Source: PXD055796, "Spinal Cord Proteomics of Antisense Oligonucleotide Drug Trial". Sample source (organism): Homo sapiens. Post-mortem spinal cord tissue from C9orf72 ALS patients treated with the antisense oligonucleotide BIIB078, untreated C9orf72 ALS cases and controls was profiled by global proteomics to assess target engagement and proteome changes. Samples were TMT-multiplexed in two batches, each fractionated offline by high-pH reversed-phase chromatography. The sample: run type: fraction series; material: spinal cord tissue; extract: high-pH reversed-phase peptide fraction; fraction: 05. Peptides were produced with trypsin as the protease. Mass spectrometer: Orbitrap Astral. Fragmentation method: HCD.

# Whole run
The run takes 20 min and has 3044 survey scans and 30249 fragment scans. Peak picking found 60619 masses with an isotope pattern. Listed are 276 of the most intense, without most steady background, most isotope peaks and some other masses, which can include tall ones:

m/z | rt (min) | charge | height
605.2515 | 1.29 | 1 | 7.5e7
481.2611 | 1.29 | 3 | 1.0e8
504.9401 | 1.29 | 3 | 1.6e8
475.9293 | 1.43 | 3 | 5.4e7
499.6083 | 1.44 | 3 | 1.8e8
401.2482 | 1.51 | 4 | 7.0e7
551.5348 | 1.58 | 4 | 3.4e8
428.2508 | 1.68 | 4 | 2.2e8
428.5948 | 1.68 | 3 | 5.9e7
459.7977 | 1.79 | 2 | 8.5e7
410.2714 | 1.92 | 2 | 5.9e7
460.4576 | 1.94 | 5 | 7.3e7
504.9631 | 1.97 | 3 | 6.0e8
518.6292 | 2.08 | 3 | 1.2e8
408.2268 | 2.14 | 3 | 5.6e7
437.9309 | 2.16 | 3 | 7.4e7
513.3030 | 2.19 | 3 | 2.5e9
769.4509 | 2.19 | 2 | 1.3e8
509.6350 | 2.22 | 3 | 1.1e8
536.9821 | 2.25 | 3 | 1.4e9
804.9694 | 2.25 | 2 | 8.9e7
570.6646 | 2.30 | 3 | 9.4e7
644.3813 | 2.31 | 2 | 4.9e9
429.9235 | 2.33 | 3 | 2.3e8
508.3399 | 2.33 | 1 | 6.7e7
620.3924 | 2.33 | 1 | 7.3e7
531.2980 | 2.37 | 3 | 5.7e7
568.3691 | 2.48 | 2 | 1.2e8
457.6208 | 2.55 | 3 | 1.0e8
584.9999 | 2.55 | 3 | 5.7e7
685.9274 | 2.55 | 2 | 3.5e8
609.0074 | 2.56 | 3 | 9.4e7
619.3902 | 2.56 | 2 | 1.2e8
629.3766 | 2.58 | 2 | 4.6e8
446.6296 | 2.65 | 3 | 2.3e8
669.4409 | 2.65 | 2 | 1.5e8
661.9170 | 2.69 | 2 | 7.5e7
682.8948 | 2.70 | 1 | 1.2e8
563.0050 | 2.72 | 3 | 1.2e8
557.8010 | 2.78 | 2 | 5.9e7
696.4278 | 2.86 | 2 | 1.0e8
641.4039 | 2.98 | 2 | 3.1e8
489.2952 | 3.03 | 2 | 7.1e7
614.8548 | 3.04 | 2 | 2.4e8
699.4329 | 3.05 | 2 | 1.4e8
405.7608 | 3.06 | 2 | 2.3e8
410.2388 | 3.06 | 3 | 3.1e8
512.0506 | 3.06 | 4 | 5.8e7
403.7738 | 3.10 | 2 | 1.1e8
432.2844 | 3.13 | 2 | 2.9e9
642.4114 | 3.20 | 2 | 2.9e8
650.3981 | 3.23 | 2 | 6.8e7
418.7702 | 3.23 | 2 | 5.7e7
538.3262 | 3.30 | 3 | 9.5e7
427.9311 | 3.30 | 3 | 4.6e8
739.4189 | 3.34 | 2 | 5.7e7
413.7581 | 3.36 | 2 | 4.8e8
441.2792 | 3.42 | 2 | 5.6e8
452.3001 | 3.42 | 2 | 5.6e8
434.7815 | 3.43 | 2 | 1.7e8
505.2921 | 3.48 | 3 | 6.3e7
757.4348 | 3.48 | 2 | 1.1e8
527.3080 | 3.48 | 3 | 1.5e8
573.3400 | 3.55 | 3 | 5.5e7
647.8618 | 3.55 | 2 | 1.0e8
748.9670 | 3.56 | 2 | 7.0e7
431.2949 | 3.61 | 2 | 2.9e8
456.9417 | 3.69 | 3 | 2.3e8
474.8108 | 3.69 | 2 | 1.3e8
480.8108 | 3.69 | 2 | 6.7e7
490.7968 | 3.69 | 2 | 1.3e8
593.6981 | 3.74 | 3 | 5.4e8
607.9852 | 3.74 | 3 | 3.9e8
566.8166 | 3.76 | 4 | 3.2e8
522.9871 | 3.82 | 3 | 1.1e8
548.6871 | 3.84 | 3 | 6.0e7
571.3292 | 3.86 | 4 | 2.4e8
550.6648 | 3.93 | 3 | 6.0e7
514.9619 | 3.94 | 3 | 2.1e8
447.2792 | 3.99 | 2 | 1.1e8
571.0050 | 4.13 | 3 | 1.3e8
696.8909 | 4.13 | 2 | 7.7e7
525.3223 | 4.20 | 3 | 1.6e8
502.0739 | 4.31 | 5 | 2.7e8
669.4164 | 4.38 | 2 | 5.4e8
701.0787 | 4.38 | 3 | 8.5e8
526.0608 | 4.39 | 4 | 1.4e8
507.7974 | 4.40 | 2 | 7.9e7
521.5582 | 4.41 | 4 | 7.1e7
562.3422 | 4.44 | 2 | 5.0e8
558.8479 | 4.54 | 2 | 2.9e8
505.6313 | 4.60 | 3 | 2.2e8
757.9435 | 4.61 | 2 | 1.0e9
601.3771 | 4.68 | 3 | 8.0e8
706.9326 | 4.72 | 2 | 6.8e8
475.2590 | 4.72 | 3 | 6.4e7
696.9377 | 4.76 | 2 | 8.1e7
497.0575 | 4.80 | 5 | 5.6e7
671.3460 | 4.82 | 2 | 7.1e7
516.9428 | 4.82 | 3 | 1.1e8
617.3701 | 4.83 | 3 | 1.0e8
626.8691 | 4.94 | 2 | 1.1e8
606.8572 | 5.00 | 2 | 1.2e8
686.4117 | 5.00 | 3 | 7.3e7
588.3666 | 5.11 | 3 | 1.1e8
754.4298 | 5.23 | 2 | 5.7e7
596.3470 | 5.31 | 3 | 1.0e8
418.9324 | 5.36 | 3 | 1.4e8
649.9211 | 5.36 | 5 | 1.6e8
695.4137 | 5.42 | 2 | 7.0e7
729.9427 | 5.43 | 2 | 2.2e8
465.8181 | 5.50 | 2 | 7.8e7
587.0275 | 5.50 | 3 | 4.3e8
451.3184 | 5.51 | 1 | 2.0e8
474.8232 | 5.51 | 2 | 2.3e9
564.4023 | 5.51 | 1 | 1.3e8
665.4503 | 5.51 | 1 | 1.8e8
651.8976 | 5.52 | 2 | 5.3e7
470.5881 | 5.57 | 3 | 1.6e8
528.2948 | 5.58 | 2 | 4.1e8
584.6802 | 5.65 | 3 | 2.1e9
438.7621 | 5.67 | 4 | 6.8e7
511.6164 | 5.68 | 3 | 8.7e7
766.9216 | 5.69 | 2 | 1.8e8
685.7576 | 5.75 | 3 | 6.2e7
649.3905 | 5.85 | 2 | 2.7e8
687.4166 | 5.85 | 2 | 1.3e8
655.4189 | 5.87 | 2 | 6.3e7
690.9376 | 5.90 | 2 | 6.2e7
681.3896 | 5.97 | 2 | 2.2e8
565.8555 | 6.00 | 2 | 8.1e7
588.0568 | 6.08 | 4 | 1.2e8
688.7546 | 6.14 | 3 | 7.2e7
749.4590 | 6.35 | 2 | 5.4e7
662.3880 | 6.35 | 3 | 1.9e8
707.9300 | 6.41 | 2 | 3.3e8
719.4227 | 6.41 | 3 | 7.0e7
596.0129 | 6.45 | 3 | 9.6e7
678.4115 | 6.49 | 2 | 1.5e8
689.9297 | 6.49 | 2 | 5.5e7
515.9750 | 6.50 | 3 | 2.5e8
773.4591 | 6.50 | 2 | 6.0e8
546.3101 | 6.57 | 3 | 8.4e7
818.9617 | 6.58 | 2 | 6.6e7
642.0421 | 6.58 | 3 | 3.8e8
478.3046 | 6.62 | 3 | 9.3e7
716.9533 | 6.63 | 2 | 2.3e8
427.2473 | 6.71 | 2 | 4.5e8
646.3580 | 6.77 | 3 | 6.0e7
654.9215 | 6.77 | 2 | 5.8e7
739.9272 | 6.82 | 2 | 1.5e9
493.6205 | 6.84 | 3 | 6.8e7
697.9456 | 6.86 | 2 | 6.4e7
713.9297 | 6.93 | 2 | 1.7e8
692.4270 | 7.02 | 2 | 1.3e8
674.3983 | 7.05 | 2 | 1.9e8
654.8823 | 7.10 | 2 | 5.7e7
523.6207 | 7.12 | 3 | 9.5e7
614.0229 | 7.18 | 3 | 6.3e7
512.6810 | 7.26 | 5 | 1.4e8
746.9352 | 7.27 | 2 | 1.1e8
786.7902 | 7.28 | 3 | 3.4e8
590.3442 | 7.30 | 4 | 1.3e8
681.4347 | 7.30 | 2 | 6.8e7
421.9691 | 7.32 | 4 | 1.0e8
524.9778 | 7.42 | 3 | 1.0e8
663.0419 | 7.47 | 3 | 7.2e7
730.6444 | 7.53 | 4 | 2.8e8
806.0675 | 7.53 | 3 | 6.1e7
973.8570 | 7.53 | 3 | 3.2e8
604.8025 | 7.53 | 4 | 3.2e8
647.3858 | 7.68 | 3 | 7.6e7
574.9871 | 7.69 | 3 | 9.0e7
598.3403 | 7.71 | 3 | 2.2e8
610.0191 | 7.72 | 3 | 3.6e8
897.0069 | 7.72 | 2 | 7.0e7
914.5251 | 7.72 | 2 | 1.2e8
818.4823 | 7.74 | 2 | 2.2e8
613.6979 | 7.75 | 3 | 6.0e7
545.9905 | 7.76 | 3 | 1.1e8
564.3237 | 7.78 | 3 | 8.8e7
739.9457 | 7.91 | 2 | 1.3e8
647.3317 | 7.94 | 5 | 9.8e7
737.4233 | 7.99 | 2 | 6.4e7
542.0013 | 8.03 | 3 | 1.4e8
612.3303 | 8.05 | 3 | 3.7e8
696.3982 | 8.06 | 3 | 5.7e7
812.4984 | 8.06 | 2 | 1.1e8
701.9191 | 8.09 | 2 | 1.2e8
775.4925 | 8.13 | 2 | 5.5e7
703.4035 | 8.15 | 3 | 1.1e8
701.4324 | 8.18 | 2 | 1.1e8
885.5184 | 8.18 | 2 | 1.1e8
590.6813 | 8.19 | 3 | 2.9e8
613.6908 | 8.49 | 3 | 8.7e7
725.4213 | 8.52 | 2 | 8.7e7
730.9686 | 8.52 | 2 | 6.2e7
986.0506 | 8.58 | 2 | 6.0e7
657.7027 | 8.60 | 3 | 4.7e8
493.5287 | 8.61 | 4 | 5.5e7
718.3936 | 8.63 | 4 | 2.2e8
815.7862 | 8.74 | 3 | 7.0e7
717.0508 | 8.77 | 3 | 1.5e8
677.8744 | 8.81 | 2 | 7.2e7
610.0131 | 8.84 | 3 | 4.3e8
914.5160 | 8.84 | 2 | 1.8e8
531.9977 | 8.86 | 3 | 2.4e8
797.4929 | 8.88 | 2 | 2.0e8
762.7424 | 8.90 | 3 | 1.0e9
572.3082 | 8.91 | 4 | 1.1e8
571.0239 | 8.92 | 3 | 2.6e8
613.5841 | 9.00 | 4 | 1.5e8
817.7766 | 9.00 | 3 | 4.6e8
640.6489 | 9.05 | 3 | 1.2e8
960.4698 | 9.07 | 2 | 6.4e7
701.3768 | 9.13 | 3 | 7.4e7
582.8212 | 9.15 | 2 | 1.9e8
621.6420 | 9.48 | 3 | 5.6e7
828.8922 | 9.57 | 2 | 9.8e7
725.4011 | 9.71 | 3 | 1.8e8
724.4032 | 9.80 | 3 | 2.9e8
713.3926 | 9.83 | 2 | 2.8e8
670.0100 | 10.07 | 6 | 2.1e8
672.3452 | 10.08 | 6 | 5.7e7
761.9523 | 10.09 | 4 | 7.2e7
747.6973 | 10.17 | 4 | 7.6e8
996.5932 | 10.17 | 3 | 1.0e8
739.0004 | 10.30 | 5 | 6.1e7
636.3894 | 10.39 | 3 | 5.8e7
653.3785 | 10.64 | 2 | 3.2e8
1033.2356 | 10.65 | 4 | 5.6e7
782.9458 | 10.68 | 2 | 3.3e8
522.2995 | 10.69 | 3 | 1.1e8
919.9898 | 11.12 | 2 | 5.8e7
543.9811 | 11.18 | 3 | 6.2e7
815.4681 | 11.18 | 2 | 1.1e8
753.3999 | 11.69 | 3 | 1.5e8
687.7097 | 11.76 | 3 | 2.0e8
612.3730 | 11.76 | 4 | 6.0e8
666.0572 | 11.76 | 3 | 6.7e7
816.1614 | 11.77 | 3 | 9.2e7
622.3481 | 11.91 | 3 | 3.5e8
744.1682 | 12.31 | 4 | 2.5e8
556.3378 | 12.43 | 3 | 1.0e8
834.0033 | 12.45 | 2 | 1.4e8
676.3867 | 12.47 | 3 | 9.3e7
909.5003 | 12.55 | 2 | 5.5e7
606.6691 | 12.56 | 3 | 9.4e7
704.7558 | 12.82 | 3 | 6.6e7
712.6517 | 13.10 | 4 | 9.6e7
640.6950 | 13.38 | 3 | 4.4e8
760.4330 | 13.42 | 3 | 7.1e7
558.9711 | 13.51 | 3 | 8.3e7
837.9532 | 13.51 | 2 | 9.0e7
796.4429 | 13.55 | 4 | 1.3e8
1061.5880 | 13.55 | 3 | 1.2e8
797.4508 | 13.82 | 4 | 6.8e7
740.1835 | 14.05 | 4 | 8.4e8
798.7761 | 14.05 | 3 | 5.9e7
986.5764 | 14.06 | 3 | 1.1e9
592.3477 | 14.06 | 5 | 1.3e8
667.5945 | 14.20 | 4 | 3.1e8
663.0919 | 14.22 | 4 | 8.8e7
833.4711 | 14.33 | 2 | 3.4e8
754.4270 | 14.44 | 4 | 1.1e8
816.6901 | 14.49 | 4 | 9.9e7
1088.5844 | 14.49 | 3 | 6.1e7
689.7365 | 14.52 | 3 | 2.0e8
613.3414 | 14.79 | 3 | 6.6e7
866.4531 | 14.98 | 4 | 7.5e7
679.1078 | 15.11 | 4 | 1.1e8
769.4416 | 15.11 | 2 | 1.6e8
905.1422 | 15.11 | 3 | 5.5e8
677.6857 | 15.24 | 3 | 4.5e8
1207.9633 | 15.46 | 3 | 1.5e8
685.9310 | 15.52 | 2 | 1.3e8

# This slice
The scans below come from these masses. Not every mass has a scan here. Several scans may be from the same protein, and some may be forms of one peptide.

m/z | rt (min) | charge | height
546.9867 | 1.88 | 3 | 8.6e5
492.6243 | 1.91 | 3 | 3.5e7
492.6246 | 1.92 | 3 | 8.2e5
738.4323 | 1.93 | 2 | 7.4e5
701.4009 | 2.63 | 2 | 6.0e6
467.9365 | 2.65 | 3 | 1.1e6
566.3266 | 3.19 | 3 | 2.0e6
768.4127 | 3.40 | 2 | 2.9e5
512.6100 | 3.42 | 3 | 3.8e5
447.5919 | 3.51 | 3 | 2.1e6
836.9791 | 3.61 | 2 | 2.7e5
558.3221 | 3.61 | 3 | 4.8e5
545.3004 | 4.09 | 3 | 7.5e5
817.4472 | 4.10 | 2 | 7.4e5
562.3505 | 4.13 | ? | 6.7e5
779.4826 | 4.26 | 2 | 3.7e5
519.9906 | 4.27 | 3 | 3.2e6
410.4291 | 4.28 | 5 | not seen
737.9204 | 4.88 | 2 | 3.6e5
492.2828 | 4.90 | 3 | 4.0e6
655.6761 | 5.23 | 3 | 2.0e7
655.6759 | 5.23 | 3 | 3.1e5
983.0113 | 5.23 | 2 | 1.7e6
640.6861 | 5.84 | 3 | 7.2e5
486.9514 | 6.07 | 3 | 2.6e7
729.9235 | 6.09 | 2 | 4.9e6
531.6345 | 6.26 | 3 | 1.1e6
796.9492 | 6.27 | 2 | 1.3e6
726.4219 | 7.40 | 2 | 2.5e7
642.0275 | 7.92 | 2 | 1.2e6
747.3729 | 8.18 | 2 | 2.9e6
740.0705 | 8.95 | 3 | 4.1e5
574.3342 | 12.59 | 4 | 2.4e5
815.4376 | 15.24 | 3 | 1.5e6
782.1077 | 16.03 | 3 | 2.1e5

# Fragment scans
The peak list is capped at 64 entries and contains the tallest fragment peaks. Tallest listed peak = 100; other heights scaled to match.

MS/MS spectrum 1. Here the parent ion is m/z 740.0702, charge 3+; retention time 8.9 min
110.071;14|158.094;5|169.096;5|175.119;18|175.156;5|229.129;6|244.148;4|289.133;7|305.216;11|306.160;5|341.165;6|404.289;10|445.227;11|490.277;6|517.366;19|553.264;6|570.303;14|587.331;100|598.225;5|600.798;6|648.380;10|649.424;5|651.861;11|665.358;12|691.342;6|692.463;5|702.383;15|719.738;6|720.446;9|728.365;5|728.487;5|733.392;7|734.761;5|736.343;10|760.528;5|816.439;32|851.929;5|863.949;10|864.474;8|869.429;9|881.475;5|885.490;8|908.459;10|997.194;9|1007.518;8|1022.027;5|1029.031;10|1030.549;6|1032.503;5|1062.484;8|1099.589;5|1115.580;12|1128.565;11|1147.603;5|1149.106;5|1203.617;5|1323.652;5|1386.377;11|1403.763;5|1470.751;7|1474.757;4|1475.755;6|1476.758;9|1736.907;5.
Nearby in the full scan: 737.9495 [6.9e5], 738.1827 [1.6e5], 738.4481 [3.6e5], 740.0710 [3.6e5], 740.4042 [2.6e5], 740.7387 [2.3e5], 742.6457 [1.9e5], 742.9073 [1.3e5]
First choice: (+304.21)-VLMATNRPDTLDPALMR - very strong, 99%
From: 26S proteasome regulatory subunit 7 (PSMC2, P35998)
Fragment assignments: 158.094 [y1-NH3], 169.096 [int(PA)], 175.119 [y1], 289.133 [y2-NH3], 305.216 [whole tag], 306.160 [y2], 490.277 [y4], 517.366 [b2], 570.303 [y5-NH3], 587.331 [y5], 651.861 [b9^2], 691.342 [y12-NH3^2], 702.383 [b10^2], 816.439 [b12^2], 1128.565 [y10], 1403.763 [b10]

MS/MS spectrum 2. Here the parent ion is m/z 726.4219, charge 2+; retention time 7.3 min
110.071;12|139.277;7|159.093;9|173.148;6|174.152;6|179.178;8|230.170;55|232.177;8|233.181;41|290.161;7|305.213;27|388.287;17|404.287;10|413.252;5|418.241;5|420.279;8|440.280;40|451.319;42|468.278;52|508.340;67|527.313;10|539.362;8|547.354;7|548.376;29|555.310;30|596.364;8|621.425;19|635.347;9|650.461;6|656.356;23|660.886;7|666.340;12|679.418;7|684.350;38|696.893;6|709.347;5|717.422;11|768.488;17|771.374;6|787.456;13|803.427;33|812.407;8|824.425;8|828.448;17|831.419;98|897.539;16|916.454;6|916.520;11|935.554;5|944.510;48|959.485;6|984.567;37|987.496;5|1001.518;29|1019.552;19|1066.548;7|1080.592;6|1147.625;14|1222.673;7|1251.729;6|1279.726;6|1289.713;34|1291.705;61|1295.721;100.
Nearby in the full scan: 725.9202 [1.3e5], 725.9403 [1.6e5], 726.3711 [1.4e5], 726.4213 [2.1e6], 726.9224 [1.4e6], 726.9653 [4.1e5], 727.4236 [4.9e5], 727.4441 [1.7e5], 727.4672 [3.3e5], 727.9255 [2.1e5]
First choice: (+304.21)-YSEFLGK(+304.21) - very strong, 99%
From: Glutathione S-transferase Mu 5 (GSTM5, P46439) (or a close relative)
Fragment assignments: 305.213 [whole tag], 440.280 [a1], 451.319 [y1], 468.278 [b1], 508.340 [y2], 527.313 [a2], 555.310 [b2], 621.425 [y3], 656.356 [a3], 666.340 [b3-H2O], 684.350 [b3], 717.422 [precursor-H2O^2], 768.488 [y4], 803.427 [a4], 831.419 [b4], 897.539 [y5], 944.510 [b5], 984.567 [y6], 1001.518 [b6]

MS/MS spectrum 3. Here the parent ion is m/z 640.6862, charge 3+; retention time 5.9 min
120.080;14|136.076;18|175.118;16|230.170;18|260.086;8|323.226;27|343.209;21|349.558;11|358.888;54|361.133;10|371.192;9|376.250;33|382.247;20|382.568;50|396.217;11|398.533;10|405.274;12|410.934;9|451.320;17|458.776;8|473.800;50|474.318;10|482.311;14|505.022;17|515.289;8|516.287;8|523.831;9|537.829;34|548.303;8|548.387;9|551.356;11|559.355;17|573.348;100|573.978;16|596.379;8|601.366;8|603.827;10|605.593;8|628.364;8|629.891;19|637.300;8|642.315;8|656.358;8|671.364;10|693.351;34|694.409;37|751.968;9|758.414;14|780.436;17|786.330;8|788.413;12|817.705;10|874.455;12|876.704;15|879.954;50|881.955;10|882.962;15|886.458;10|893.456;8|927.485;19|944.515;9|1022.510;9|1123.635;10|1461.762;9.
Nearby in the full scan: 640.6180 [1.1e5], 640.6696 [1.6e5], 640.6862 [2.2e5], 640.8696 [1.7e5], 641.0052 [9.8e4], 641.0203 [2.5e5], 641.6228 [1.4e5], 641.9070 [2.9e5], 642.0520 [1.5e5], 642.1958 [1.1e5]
First choice: (+304.21)-EC(+57.02)VVALSVVC(+57.02)RPAR - strong, 90%
From: Lysophosphatidylcholine acyltransferase 1 (LPCAT1, Q8NF37)
Fragment assignments: 175.118 [y1], 343.209 [y3], 371.192 [y6-NH3^2], 642.315 [y5-NH3], 693.351 [b3], 758.414 [y6], 780.436 [b11-H2O^2], 927.485 [y8-NH3], 944.515 [y8]

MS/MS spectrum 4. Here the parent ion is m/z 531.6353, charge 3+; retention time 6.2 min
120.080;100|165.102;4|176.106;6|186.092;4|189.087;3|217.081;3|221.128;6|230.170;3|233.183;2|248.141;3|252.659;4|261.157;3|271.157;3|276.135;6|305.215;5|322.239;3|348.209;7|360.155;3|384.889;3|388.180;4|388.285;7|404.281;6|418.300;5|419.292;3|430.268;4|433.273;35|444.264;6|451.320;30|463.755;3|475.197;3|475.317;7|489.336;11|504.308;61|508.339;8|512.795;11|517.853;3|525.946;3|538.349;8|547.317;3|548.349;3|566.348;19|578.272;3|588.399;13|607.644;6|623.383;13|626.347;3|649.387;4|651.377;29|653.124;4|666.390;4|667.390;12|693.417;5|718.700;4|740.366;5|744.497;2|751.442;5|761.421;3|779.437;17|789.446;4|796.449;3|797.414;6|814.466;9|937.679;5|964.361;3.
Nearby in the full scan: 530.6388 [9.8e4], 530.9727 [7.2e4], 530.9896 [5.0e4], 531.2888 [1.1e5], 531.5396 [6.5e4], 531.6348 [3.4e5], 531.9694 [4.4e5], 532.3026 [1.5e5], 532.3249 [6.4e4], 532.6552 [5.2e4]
First choice: (+304.21)-QAFQFTDK(+304.21) - very strong, 99%
From: Peroxiredoxin-1 (PRDX1, Q06830)
Fragment assignments: 120.080 [imm(F)], 189.087 [int(TD-CO)], 217.081 [int(TD)], 248.141 [int(FQ-CO)], 276.135 [int(FQ)], 305.215 [whole tag], 433.273 [b1], 451.320 [y1], 504.308 [b2], 566.348 [y2], 623.383 [a3], 649.387 [y3-H2O], 651.377 [b3], 667.390 [y3], 751.442 [a4], 761.421 [b4-H2O], 779.437 [b4], 796.449 [y4-H2O], 814.466 [y4]

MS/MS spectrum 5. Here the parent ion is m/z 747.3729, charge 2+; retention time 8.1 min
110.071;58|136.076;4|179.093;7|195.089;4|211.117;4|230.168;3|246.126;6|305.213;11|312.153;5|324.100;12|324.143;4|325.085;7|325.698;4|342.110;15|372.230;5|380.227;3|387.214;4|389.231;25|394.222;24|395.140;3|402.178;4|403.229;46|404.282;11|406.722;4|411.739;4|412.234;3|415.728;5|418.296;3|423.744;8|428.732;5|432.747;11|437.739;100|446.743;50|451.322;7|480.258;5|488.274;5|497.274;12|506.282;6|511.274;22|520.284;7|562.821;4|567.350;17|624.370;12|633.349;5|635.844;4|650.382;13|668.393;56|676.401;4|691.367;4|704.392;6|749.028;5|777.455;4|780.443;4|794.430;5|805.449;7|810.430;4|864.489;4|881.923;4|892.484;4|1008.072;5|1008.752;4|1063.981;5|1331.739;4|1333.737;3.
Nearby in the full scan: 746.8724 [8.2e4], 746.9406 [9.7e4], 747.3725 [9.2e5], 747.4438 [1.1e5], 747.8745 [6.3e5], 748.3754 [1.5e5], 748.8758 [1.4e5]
First choice: (+304.21)-VYTHSFLC(+57.02)Y - very strong, 98%
From: Ectonucleoside triphosphate diphosphohydrolase 2 (ENTPD2, Q9Y5L3) (or a close relative)
Fragment assignments: 110.071 [imm(H)], 136.076 [imm(Y)], 305.213 [whole tag], 324.100 [y2-H2O], 342.110 [y2], 394.222 [b4-H2O^2], 402.178 [int(YTH)], 403.229 [b4^2], 404.282 [b1], 437.739 [b5-H2O^2], 446.743 [b5^2], 511.274 [b6-H2O^2], 520.284 [b6^2], 567.350 [b2], 650.382 [b3-H2O], 668.393 [b3], 777.455 [a4], 805.449 [b4], 864.489 [a5], 892.484 [b5]

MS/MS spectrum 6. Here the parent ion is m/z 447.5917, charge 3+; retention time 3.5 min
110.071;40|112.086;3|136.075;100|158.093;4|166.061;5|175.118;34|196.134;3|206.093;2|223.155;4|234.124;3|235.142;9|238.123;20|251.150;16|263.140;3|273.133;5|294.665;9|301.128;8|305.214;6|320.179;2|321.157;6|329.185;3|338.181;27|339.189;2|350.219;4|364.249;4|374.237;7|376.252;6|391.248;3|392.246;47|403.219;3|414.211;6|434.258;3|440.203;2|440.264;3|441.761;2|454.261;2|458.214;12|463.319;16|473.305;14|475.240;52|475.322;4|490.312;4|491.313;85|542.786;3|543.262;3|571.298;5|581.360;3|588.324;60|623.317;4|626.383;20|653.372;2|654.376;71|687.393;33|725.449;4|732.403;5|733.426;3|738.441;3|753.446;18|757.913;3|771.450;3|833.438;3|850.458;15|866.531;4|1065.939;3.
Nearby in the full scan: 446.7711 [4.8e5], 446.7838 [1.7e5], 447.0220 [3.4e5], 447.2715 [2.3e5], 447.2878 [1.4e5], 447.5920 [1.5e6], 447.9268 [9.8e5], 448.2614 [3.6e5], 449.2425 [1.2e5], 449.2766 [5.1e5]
First choice: (+304.21)-SVYVLHYR - very strong, 99%
From: Uracil nucleotide/cysteinyl leukotriene receptor (GPR17, Q13304)
Fragment assignments: 110.071 [imm(H)], 112.086 [imm(R-NH3)], 136.075 [imm(Y)], 158.093 [y1-NH3], 175.118 [y1], 223.155 [int(LH-CO)], 235.142 [int(VY-CO)], 238.123 [y3^2], 251.150 [int(LH)], 263.140 [int(VY)], 273.133 [int(HY-CO)], 294.665 [y4^2], 301.128 [int(HY)], 305.214 [whole tag], 321.157 [y2-NH3], 338.181 [y2], 350.219 [int(VLH)], 364.249 [a1], 392.246 [b1], 414.211 [int(LHY)], 458.214 [y3-NH3], 463.319 [a2], 473.305 [b2-H2O], 475.240 [y3], 491.313 [b2], 571.298 [y4-NH3], 588.324 [y4], 626.383 [a3], 654.376 [b3], 687.393 [y5], 725.449 [a4], 753.446 [b4], 850.458 [y6], 866.531 [b5]

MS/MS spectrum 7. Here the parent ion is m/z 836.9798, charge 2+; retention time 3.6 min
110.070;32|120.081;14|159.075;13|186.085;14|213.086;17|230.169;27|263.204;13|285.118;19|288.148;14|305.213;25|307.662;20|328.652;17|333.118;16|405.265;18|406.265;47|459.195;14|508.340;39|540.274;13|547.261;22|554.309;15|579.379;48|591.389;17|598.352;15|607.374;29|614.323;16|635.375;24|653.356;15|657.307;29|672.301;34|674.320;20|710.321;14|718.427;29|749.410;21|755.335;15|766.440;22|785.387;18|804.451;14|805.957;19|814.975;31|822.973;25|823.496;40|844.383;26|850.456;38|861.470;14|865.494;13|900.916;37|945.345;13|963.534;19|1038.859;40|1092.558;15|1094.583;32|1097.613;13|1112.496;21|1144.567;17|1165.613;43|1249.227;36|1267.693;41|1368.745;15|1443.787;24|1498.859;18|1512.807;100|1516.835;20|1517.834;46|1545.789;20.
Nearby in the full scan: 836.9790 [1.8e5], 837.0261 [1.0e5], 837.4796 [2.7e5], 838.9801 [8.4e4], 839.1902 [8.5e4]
First choice: (+304.21)-TQTGGTIMAGK(+304.21) - very strong, 99%
From: Histone deacetylase 11 (HDAC11, Q96DB2)
Fragment assignments: 305.213 [whole tag], 406.265 [b1], 508.340 [y2], 579.379 [y3], 607.374 [a3], 635.375 [b3], 749.410 [b5], 823.496 [y5], 850.456 [b6], 963.534 [b7], 1094.583 [b8], 1165.613 [b9], 1267.693 [y10]

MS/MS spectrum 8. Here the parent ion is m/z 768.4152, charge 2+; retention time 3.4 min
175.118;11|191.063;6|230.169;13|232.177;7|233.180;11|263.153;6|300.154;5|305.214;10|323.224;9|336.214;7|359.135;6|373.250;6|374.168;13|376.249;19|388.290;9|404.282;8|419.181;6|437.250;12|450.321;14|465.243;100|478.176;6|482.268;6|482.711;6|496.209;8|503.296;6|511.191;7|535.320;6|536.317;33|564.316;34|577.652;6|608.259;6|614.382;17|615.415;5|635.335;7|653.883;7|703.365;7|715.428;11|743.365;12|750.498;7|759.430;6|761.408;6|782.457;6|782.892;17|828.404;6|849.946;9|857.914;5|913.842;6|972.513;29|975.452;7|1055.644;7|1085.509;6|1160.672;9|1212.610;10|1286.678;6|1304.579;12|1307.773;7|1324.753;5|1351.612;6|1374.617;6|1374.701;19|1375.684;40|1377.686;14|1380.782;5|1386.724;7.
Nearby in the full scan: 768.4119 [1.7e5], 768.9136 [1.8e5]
First choice: (+304.21)-C(+57.02)VPC(+57.02)TYK(+304.21) - strong, 95%
From: 1-acylglycerol-3-phosphate O-acyltransferase ABHD5 (ABHD5, Q8WTS1)
Fragment assignments: 305.214 [whole tag], 359.135 [int(PC(+57.02)T)], 437.250 [a1], 465.243 [b1], 536.317 [a2], 564.316 [b2], 614.382 [y2], 715.428 [y3], 972.513 [y5], 1085.509 [b6]

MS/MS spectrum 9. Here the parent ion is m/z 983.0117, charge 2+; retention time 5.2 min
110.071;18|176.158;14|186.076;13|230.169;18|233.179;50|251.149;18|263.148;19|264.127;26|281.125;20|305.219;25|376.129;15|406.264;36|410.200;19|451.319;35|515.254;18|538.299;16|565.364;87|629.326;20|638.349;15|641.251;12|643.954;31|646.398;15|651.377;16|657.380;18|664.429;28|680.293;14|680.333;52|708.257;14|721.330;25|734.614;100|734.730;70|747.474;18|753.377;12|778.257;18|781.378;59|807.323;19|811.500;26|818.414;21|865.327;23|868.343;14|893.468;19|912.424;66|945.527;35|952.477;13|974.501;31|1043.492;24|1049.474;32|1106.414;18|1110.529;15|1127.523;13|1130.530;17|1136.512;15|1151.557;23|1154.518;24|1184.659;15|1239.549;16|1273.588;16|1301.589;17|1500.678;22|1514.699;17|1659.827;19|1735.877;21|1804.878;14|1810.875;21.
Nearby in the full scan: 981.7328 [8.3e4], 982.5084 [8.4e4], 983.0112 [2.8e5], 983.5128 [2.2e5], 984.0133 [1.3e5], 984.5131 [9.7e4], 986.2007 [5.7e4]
First choice: (+304.21)-TC(+57.02)NTMNQFVNK(+304.21) - very strong, 99%
From: COP9 signalosome complex subunit 6 (COPS6, Q7L5N1)
Fragment assignments: 376.129 [int(C(+57.02)NT)], 406.264 [b1], 451.319 [y1], 538.299 [a2], 565.364 [y2], 664.429 [y3], 680.333 [b3], 781.378 [b4], 811.500 [y4], 912.424 [b5], 974.501 [precursor-NH3^2], 1136.512 [b7-H2O], 1154.518 [b7], 1184.659 [y7], 1273.588 [a8], 1301.589 [b8], 1514.699 [b10]

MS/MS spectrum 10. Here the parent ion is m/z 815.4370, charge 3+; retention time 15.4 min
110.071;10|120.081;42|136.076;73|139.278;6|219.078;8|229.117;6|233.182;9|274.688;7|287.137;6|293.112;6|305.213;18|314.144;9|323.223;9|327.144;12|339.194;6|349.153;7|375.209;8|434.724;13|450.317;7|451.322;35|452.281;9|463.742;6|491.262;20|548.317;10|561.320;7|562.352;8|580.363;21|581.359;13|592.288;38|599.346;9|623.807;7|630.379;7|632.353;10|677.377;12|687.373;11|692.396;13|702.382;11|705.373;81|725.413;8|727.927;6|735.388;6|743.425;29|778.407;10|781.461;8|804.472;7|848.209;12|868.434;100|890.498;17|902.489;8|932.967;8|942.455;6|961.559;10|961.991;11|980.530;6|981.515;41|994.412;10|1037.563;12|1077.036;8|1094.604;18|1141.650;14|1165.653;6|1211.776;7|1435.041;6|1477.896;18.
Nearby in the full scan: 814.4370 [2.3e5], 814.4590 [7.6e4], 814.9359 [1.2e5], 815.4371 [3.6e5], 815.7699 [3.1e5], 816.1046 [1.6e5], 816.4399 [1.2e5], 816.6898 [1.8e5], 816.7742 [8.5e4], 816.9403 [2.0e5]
First choice: (+304.21)-DGDLYILAQNFFYEK(+304.21) - very strong, 99%
From: Heparan sulfate 2-O-sulfotransferase 1 (HS2ST1, Q7LGA3)
Fragment assignments: 120.081 [imm(F)], 136.076 [imm(Y)], 229.117 [int(DL)], 293.112 [int(YE)], 305.213 [whole tag], 314.144 [int(AQN)], 451.322 [y1], 562.352 [y2-H2O], 580.363 [y2], 592.288 [b3], 677.377 [a4], 705.373 [b4], 725.413 [y3-H2O], 743.425 [y3], 868.434 [b5], 890.498 [y4], 981.515 [b6], 1037.563 [y5], 1094.604 [b7], 1165.653 [b8]

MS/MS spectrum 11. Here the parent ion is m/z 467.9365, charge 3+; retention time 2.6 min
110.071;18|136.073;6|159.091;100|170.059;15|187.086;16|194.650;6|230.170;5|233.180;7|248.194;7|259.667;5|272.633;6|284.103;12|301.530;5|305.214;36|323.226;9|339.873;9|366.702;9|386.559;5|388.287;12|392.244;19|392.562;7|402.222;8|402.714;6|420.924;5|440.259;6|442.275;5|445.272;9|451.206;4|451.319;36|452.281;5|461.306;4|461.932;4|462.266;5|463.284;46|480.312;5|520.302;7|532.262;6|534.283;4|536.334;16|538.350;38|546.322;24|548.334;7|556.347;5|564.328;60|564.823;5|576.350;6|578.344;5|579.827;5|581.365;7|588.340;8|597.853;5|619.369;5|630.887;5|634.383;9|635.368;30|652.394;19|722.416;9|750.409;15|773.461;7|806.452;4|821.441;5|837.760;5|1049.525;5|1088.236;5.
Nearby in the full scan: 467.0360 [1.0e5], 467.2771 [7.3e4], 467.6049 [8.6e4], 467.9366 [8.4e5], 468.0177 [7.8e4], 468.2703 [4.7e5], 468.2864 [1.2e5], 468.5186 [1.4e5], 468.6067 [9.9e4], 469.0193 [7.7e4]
First choice: (+304.21)-SATWNSK(+304.21) - very strong, 99%
From: Glutathione S-transferase Mu 5 (GSTM5, P46439)
Fragment assignments: 159.091 [imm(W)], 305.214 [whole tag], 392.244 [b1], 445.272 [b2-H2O], 451.319 [y1], 461.932 [precursor-H2O^3], 462.266 [precursor-NH3^3], 463.284 [b2], 536.334 [a3], 538.350 [y2], 546.322 [b3-H2O], 564.328 [b3], 634.383 [y3-H2O], 635.368 [y3-NH3], 652.394 [y3], 722.416 [a4], 750.409 [b4], 821.441 [y4-NH3]

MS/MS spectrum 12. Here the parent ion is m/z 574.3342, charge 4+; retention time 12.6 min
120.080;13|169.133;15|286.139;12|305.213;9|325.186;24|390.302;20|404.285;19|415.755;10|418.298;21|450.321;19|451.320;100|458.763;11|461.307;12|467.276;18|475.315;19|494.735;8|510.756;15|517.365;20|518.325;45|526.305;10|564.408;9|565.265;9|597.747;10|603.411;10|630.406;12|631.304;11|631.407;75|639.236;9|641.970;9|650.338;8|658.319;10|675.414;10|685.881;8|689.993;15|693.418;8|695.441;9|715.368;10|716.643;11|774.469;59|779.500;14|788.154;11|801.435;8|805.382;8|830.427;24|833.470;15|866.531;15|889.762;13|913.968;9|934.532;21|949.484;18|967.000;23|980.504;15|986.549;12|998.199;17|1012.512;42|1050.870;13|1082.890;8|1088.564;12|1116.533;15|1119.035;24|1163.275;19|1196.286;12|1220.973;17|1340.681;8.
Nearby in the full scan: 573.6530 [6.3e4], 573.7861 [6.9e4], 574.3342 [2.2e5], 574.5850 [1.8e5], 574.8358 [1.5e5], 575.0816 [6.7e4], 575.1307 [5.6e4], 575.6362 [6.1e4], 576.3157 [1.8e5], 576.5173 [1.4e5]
First choice: (+304.21)-VNIIGEVVDQGSTNLK(+304.21) - very strong, 99%
From: Gamma-adducin (ADD3, Q9UEY8)
Fragment assignments: 286.139 [int(GEV)], 305.213 [whole tag], 404.285 [b1], 451.320 [y1], 518.325 [b2], 526.305 [y7^2], 564.408 [y2], 603.411 [a3], 631.407 [b3], 779.500 [y4], 866.531 [y5]

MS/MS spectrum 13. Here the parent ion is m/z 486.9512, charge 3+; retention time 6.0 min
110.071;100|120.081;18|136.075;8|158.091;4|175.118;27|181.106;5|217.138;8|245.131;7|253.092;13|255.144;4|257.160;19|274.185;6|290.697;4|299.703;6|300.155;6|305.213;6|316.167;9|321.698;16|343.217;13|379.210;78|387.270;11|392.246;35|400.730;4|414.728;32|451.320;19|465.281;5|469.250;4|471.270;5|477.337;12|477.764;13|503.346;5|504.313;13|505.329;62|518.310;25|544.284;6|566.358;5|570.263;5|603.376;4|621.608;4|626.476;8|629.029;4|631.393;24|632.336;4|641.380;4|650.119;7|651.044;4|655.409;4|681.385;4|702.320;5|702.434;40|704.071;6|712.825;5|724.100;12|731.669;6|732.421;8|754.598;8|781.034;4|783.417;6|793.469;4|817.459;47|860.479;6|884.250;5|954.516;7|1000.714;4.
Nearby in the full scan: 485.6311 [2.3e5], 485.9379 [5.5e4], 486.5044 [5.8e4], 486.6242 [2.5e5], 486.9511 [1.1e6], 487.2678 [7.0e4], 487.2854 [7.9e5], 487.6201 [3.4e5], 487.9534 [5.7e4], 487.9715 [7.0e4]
First choice: (+304.21)-SLHDAIMIVR - very strong, 99%
From: T-complex protein 1 subunit eta (CCT7, Q99832)
Fragment assignments: 110.071 [imm(H)], 158.091 [y1-NH3], 175.118 [y1], 217.138 [int(IM-CO)], 245.131 [int(IM)], 253.092 [int(HD)], 257.160 [y2-NH3], 274.185 [y2], 300.155 [int(DAI)], 305.213 [whole tag], 316.167 [int(AIM)], 321.698 [b3^2], 379.210 [b4^2], 387.270 [y3], 392.246 [b1], 414.728 [b5^2], 469.250 [y8-NH3^2], 471.270 [b6^2], 477.337 [a2], 477.764 [y8^2], 505.329 [b2], 518.310 [y4], 631.393 [y5], 702.434 [y6], 817.459 [y7], 954.516 [y8]

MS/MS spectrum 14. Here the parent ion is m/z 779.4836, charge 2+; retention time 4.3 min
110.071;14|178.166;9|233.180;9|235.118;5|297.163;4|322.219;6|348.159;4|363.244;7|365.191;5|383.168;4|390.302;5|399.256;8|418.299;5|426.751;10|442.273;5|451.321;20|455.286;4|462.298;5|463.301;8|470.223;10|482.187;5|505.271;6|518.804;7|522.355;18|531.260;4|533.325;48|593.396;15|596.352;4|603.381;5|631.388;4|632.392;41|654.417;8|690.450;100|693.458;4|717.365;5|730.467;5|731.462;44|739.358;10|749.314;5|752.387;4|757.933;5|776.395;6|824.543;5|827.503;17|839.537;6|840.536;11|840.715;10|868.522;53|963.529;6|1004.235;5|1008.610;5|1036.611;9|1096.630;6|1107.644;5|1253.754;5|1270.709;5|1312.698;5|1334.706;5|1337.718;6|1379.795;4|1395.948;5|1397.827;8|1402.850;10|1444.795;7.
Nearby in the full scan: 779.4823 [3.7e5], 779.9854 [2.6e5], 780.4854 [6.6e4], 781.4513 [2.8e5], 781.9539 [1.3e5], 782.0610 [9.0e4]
First choice: (+304.21)-LDVVHPAAK(+304.21) - very strong, 99%
From: T-complex protein 1 subunit eta (CCT7, Q99832)
Fragment assignments: 110.071 [imm(H)], 235.118 [int(HP)], 390.302 [a1], 418.299 [b1], 451.321 [y1], 455.286 [y6-NH3^2], 518.804 [b7^2], 522.355 [y2], 533.325 [b2], 593.396 [y3], 632.392 [b3], 690.450 [y4], 731.462 [b4], 827.503 [y5], 868.522 [b5], 1008.610 [y7-NH3], 1036.611 [b7], 1107.644 [b8]

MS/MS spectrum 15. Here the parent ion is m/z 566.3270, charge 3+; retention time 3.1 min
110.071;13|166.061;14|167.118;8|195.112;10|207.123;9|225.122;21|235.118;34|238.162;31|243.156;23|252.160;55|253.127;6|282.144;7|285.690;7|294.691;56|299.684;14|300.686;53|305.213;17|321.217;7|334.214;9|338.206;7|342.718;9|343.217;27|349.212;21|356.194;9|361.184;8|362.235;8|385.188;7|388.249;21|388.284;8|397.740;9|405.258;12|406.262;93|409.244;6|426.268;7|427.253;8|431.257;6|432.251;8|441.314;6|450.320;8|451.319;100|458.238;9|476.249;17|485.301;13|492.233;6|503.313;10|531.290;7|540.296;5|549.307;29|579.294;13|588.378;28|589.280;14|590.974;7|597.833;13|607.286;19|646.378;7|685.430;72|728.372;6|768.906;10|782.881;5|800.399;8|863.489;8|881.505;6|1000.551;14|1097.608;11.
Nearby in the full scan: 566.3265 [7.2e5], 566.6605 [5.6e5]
First choice: (+304.21)-TPPPPSMPHK(+304.21) - very strong, 99%
From: Gamma-adducin (ADD3, Q9UEY8)
Fragment assignments: 110.071 [imm(H)], 167.118 [int(PP-CO)], 195.112 [int(PP)], 207.123 [int(PH-CO)], 235.118 [int(PH)], 282.144 [int(PPS)], 294.691 [y2^2], 305.213 [whole tag], 343.217 [y3^2], 406.262 [b1], 451.319 [y1], 476.249 [int(PPPPS)], 485.301 [b2-H2O], 503.313 [b2], 540.296 [y7-H2O^2], 549.307 [y7^2], 588.378 [y2], 597.833 [y8^2], 607.286 [int(PPPPSM)], 685.430 [y3], 863.489 [b6-H2O], 881.505 [b6], 1000.551 [y6], 1097.608 [y7]

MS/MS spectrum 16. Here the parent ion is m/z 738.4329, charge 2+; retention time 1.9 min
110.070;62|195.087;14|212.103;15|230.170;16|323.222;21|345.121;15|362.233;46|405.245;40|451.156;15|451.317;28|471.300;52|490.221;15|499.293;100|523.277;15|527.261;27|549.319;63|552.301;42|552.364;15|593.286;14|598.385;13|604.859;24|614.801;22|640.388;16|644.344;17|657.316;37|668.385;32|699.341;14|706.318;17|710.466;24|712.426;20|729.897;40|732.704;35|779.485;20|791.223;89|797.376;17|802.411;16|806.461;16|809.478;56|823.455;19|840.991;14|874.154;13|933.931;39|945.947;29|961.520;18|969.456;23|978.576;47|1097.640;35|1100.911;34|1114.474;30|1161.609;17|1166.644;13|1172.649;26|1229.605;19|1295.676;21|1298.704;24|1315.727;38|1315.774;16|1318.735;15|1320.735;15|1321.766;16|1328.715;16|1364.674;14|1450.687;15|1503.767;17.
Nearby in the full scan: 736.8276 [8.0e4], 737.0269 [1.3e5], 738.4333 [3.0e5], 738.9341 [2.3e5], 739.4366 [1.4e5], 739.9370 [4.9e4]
First choice: (+304.21)-GHPAPNFK(+304.21) - very strong, 99%
From: Peroxiredoxin-1 (PRDX1, Q06830)
Fragment assignments: 110.070 [imm(H)], 362.233 [b1], 405.245 [y4^2], 451.317 [y1], 471.300 [a2], 499.293 [b2], 527.261 [int(PAPNF)], 598.385 [y2], 712.426 [y3], 809.478 [y4]

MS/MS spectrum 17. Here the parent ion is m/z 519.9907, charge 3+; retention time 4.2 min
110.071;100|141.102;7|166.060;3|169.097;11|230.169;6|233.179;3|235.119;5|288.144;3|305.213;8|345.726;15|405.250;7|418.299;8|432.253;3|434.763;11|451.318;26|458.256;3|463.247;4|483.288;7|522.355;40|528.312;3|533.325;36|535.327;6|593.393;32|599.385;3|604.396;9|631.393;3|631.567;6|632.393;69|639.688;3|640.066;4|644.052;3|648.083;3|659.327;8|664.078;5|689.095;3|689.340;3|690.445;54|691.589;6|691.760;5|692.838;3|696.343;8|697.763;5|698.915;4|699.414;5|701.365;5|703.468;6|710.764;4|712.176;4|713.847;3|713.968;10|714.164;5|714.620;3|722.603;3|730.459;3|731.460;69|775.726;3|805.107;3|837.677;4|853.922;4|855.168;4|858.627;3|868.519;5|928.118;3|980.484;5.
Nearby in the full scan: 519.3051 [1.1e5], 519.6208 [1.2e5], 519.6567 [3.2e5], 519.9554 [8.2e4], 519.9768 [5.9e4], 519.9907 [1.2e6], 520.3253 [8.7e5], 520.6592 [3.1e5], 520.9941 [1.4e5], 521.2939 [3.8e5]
The same neutral mass as scan 14, at another charge and at about the same time. Shared peaks include that scan's b2, b3, b4, b5, y1, y2, y3 and y4.
First choice: (+304.21)-LDVVHPAAK(+304.21) - very strong, 99%
From: T-complex protein 1 subunit eta (CCT7, Q99832)
Fragment assignments: 110.071 [imm(H)], 141.102 [int(PA-CO)], 169.097 [int(PA)], 235.119 [int(HP)], 305.213 [whole tag], 345.726 [y4^2], 418.299 [b1], 434.763 [b5^2], 451.318 [y1], 483.288 [b6^2], 522.355 [y2], 533.325 [b2], 593.393 [y3], 604.396 [a3], 632.393 [b3], 690.445 [y4], 703.468 [a4], 731.460 [b4], 868.519 [b5]

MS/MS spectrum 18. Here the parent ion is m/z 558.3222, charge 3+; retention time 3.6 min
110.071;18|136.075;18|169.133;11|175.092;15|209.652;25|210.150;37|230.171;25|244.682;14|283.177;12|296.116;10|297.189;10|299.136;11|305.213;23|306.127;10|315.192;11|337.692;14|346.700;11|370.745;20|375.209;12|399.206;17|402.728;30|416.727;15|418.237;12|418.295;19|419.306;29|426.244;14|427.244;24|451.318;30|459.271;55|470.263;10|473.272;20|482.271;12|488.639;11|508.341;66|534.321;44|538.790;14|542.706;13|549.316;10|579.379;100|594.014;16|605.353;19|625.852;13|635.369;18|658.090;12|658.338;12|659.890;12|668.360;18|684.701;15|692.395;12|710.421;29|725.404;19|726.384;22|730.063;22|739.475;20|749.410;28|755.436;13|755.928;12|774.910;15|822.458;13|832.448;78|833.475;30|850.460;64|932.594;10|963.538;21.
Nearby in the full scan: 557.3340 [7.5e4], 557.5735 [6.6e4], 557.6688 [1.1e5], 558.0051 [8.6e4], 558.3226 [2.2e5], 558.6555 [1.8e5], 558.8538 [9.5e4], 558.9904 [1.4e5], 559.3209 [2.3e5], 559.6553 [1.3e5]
The same neutral mass as scan 7, at another charge and at about the same time. The peaks in common include that scan's b3, b5, b6, b7, y2 and y3.
First choice: (+304.21)-TQTGGTIMAGK(+304.21) - very strong, 99%
From: Histone deacetylase 11 (HDAC11, Q96DB2)
Fragment assignments: 305.213 [whole tag], 451.318 [y1], 508.341 [y2], 534.321 [b2], 579.379 [y3], 635.369 [b3], 692.395 [b4], 710.421 [y4], 749.410 [b5], 832.448 [b6-H2O], 850.460 [b6], 963.538 [b7]

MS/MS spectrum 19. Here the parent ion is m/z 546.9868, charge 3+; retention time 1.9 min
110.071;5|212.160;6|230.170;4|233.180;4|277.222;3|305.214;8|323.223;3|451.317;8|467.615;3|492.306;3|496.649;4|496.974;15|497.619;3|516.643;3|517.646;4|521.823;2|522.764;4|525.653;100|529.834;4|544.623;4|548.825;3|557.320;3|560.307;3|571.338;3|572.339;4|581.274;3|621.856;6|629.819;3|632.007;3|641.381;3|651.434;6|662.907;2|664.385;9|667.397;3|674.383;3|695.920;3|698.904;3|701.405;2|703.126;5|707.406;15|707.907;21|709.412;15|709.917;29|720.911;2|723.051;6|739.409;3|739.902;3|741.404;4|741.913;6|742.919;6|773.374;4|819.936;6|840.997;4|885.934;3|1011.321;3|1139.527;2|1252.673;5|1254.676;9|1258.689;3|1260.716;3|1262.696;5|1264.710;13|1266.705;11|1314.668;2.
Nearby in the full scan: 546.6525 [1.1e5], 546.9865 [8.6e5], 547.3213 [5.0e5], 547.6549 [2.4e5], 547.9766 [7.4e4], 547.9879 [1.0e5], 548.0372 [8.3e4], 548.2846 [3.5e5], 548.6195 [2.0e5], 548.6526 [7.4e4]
First choice: (+304.21)-M(+15.99)ERPGPSLK(+304.21) - weak, 55%; alternatively other - weak, 45%
From: Inositol-3-phosphate synthase 1 (ISYNA1, Q9NPH2), if the peptide is right
Fragment assignments: 305.214 [whole tag], 451.317 [y1], 525.653 [precursor-CH4SO^3], 529.834 [y7^2], 651.434 [y3], 709.412 [a3]

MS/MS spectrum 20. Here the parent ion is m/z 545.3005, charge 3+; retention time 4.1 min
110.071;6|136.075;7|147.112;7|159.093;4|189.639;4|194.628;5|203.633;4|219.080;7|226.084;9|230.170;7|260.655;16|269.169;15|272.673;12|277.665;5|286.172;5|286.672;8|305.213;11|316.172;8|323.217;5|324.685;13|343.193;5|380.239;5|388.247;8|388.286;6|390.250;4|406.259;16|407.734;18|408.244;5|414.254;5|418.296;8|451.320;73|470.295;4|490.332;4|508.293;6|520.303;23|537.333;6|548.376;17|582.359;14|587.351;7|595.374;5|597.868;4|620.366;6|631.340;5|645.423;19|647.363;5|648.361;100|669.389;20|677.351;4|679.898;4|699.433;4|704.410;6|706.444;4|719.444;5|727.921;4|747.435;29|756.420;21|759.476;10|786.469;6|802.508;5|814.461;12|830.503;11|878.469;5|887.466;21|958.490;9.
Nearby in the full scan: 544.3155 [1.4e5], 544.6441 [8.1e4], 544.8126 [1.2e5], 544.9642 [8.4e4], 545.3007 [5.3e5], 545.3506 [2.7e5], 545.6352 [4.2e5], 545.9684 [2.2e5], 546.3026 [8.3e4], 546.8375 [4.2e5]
First choice: (+304.21)-TNQVMSSMK(+304.21) - very strong, 99%
From: RUN and FYVE domain-containing protein 1 (RUFY1, Q96T51)
Fragment assignments: 219.080 [int(MS)], 305.213 [whole tag], 406.259 [b1], 451.320 [y1], 520.303 [b2], 582.359 [y2], 620.366 [a3], 631.340 [b3-NH3], 648.361 [b3], 669.389 [y3], 747.435 [b4], 756.420 [y4], 878.469 [b5], 887.466 [y5]

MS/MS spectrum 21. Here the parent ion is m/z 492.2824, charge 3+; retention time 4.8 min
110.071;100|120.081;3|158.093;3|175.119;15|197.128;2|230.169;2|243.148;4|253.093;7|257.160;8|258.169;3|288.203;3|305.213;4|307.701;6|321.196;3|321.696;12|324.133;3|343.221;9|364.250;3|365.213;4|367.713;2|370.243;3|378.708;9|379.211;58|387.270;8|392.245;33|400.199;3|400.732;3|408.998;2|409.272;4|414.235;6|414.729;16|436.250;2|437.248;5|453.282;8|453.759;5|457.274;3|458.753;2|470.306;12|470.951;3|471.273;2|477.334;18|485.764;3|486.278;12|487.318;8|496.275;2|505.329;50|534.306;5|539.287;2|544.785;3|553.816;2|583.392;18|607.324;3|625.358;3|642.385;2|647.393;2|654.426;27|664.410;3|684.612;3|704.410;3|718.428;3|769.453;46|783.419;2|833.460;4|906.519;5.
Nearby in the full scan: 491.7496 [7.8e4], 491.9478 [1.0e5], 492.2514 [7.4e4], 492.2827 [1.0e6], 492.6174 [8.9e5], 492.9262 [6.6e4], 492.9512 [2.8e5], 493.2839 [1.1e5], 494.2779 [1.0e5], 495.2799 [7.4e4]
Compared with scan 13, this peptide measures about 15.99 Da heavier. Shared peaks include that scan's b1, b2, b3^2, b4^2, b5^2, b6^2, y1 and y3. Moved by the same mass, divided by the ion's charge: that scan's y4 to 534.306, y5 to 647.393, y6 to 718.428, y7 to 833.460, y8^2 to 485.764.
First choice: (+304.21)-SLHDAIM(+15.99)IVR - very strong, 99%
From: T-complex protein 1 subunit eta (CCT7, Q99832)
Fragment assignments: 110.071 [imm(H)], 158.093 [y1-NH3], 175.119 [y1], 253.093 [int(HD)], 257.160 [y2-NH3], 305.213 [whole tag], 321.696 [b3^2], 364.250 [a1], 370.243 [y3-NH3], 379.211 [b4^2], 387.270 [y3], 392.245 [b1], 414.729 [b5^2], 453.759 [y8-CH4SO^2], 470.306 [y4-CH4SO], 470.951 [precursor-CH4SO^3], 471.273 [b6^2], 477.334 [a2], 485.764 [y8^2], 486.278 [precursor-H2O^3], 487.318 [b2-H2O], 505.329 [b2], 534.306 [y4], 544.785 [b7^2], 583.392 [y5-CH4SO], 642.385 [b3], 647.393 [y5], 654.426 [y6-CH4SO], 718.428 [y6], 769.453 [y7-CH4SO], 833.460 [y7], 906.519 [y8-CH4SO]

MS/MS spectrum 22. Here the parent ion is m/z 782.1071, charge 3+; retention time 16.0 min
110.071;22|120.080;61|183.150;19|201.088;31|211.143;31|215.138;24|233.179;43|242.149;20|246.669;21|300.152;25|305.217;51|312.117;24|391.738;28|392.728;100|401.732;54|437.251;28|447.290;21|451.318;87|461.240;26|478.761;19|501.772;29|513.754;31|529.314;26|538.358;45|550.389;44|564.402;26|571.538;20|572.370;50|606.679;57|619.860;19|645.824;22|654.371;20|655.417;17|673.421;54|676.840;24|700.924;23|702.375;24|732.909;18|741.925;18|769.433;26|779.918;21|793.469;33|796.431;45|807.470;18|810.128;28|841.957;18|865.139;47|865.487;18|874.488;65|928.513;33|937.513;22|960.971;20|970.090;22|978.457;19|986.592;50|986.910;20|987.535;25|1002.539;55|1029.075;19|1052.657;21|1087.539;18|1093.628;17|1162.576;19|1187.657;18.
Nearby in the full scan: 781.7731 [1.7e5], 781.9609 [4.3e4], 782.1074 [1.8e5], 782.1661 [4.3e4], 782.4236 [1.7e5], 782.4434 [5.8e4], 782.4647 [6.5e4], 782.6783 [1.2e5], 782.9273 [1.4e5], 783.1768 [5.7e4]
First choice: (+304.21)-GPLTEAELALFDPFSK(+304.21) picked at isotope +1 - strong, 90%
From: Sorting nexin-15 (SNX15, Q9NRS6)
Fragment assignments: 120.080 [imm(F)], 391.738 [y4^2], 451.318 [y1], 572.370 [b3], 673.421 [b4], 1002.539 [b7]

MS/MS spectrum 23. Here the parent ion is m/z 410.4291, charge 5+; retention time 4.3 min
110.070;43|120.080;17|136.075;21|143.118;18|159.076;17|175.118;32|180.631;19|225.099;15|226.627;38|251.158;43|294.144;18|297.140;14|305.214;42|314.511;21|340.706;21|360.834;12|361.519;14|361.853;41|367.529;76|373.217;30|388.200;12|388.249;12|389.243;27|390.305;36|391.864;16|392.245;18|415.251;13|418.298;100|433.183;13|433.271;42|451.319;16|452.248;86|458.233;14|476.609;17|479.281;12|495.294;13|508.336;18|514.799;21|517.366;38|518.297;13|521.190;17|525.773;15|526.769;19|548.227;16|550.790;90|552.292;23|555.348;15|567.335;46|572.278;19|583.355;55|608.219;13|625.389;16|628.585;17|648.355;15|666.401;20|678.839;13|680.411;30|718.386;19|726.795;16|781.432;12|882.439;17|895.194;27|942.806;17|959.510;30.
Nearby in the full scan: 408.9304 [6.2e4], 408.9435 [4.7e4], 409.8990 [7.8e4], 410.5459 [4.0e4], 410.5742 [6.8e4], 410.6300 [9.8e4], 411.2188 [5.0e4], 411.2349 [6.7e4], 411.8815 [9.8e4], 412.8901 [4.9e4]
First choice: (+304.21)-LVSAVSHMHDVGVVHR picked at isotope +1 - moderate, 80%; alternatively other - very weak, 20%
From: Ribosomal protein S6 kinase alpha-5 (RPS6KA5, O75582), if the peptide is right
Fragment assignments: 110.070 [imm(H)], 175.118 [y1], 305.214 [whole tag], 390.305 [a1], 418.298 [b1], 458.233 [y12^3], 517.366 [b2], 521.190 [int(HMHD)], 567.335 [y5], 666.401 [y6], 781.432 [y7]

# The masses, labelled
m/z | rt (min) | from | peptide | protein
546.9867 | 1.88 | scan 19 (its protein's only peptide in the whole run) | (+304.21)-M(+15.99)ERPGPSLK(+304.21) (uncertain) | ISYNA1, if the peptide is right (rests on one peptide)
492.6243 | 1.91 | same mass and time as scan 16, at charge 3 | (+304.21)-GHPAPNFK(+304.21) | PRDX1
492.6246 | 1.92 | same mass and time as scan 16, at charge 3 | (+304.21)-GHPAPNFK(+304.21) | PRDX1
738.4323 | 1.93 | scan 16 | (+304.21)-GHPAPNFK(+304.21) | PRDX1
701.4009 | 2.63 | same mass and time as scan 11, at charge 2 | (+304.21)-SATWNSK(+304.21) | GSTM5
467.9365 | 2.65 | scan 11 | (+304.21)-SATWNSK(+304.21) | GSTM5
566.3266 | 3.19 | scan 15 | (+304.21)-TPPPPSMPHK(+304.21) | ADD3
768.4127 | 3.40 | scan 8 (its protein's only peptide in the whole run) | (+304.21)-C(+57.02)VPC(+57.02)TYK(+304.21) | ABHD5 (rests on one peptide)
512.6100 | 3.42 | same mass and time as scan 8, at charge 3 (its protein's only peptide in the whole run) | (+304.21)-C(+57.02)VPC(+57.02)TYK(+304.21) | ABHD5 (rests on one peptide)
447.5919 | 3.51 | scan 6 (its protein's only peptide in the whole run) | (+304.21)-SVYVLHYR | GPR17 (rests on one peptide)
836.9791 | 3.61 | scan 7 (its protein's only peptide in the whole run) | (+304.21)-TQTGGTIMAGK(+304.21) | HDAC11 (rests on one peptide)
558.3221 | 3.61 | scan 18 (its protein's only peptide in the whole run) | (+304.21)-TQTGGTIMAGK(+304.21) | HDAC11 (rests on one peptide)
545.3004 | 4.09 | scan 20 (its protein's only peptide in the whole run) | (+304.21)-TNQVMSSMK(+304.21) | RUFY1 (rests on one peptide)
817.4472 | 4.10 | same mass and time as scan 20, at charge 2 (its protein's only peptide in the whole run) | (+304.21)-TNQVMSSMK(+304.21) | RUFY1 (rests on one peptide)
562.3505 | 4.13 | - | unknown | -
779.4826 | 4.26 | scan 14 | (+304.21)-LDVVHPAAK(+304.21) | CCT7
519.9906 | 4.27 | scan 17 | (+304.21)-LDVVHPAAK(+304.21) | CCT7
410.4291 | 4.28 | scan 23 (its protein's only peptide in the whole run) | (+304.21)-LVSAVSHMHDVGVVHR picked at isotope +1 (uncertain) | RPS6KA5, if the peptide is right (rests on one peptide)
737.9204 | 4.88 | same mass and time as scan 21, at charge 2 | (+304.21)-SLHDAIM(+15.99)IVR | CCT7
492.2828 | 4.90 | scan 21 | (+304.21)-SLHDAIM(+15.99)IVR | CCT7
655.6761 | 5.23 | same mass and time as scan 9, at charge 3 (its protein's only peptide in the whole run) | (+304.21)-TC(+57.02)NTMNQFVNK(+304.21) | COPS6 (rests on one peptide)
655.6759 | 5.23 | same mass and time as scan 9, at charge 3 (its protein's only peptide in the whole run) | (+304.21)-TC(+57.02)NTMNQFVNK(+304.21) | COPS6 (rests on one peptide)
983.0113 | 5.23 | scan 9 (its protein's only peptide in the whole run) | (+304.21)-TC(+57.02)NTMNQFVNK(+304.21) | COPS6 (rests on one peptide)
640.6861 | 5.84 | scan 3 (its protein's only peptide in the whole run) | (+304.21)-EC(+57.02)VVALSVVC(+57.02)RPAR | LPCAT1 (rests on one peptide)
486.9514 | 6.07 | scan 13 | (+304.21)-SLHDAIMIVR | CCT7
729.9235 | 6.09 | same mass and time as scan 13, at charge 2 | (+304.21)-SLHDAIMIVR | CCT7
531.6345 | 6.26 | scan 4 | (+304.21)-QAFQFTDK(+304.21) | PRDX1
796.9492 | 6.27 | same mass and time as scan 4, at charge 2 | (+304.21)-QAFQFTDK(+304.21) | PRDX1
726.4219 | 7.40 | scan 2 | (+304.21)-YSEFLGK(+304.21) | GSTM5 (or a close relative)
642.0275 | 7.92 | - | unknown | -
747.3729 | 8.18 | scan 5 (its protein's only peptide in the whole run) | (+304.21)-VYTHSFLC(+57.02)Y | ENTPD2 (or a close relative) (rests on one peptide)
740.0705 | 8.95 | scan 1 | (+304.21)-VLMATNRPDTLDPALMR | PSMC2
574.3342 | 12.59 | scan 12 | (+304.21)-VNIIGEVVDQGSTNLK(+304.21) | ADD3
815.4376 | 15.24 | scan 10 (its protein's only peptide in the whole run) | (+304.21)-DGDLYILAQNFFYEK(+304.21) | HS2ST1 (rests on one peptide)
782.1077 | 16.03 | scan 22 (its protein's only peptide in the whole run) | (+304.21)-GPLTEAELALFDPFSK(+304.21) picked at isotope +1 | SNX15 (rests on one peptide)

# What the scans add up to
- Scans 2 and 11: 2 peptides of Glutathione S-transferase Mu 5 (GSTM5, P46439). These scans cover residues 138-144 and 212-218 of its 218 residues. 1 of the peptides could also come from a close relative.
- Scans 4 and 16: 2 peptides of Peroxiredoxin-1 (PRDX1, Q06830). These scans cover residues 9-16 and 161-168 of its 199 residues.
- Scans 12 and 15: 2 peptides of Gamma-adducin (ADD3, Q9UEY8). These scans cover residues 12-21 and 192-207 of its 706 residues.
- Scans 13, 14, 17 and 21: 2 peptides of T-complex protein 1 subunit eta (CCT7, Q99832). These scans cover residues 69-77 and 388-397 of its 543 residues.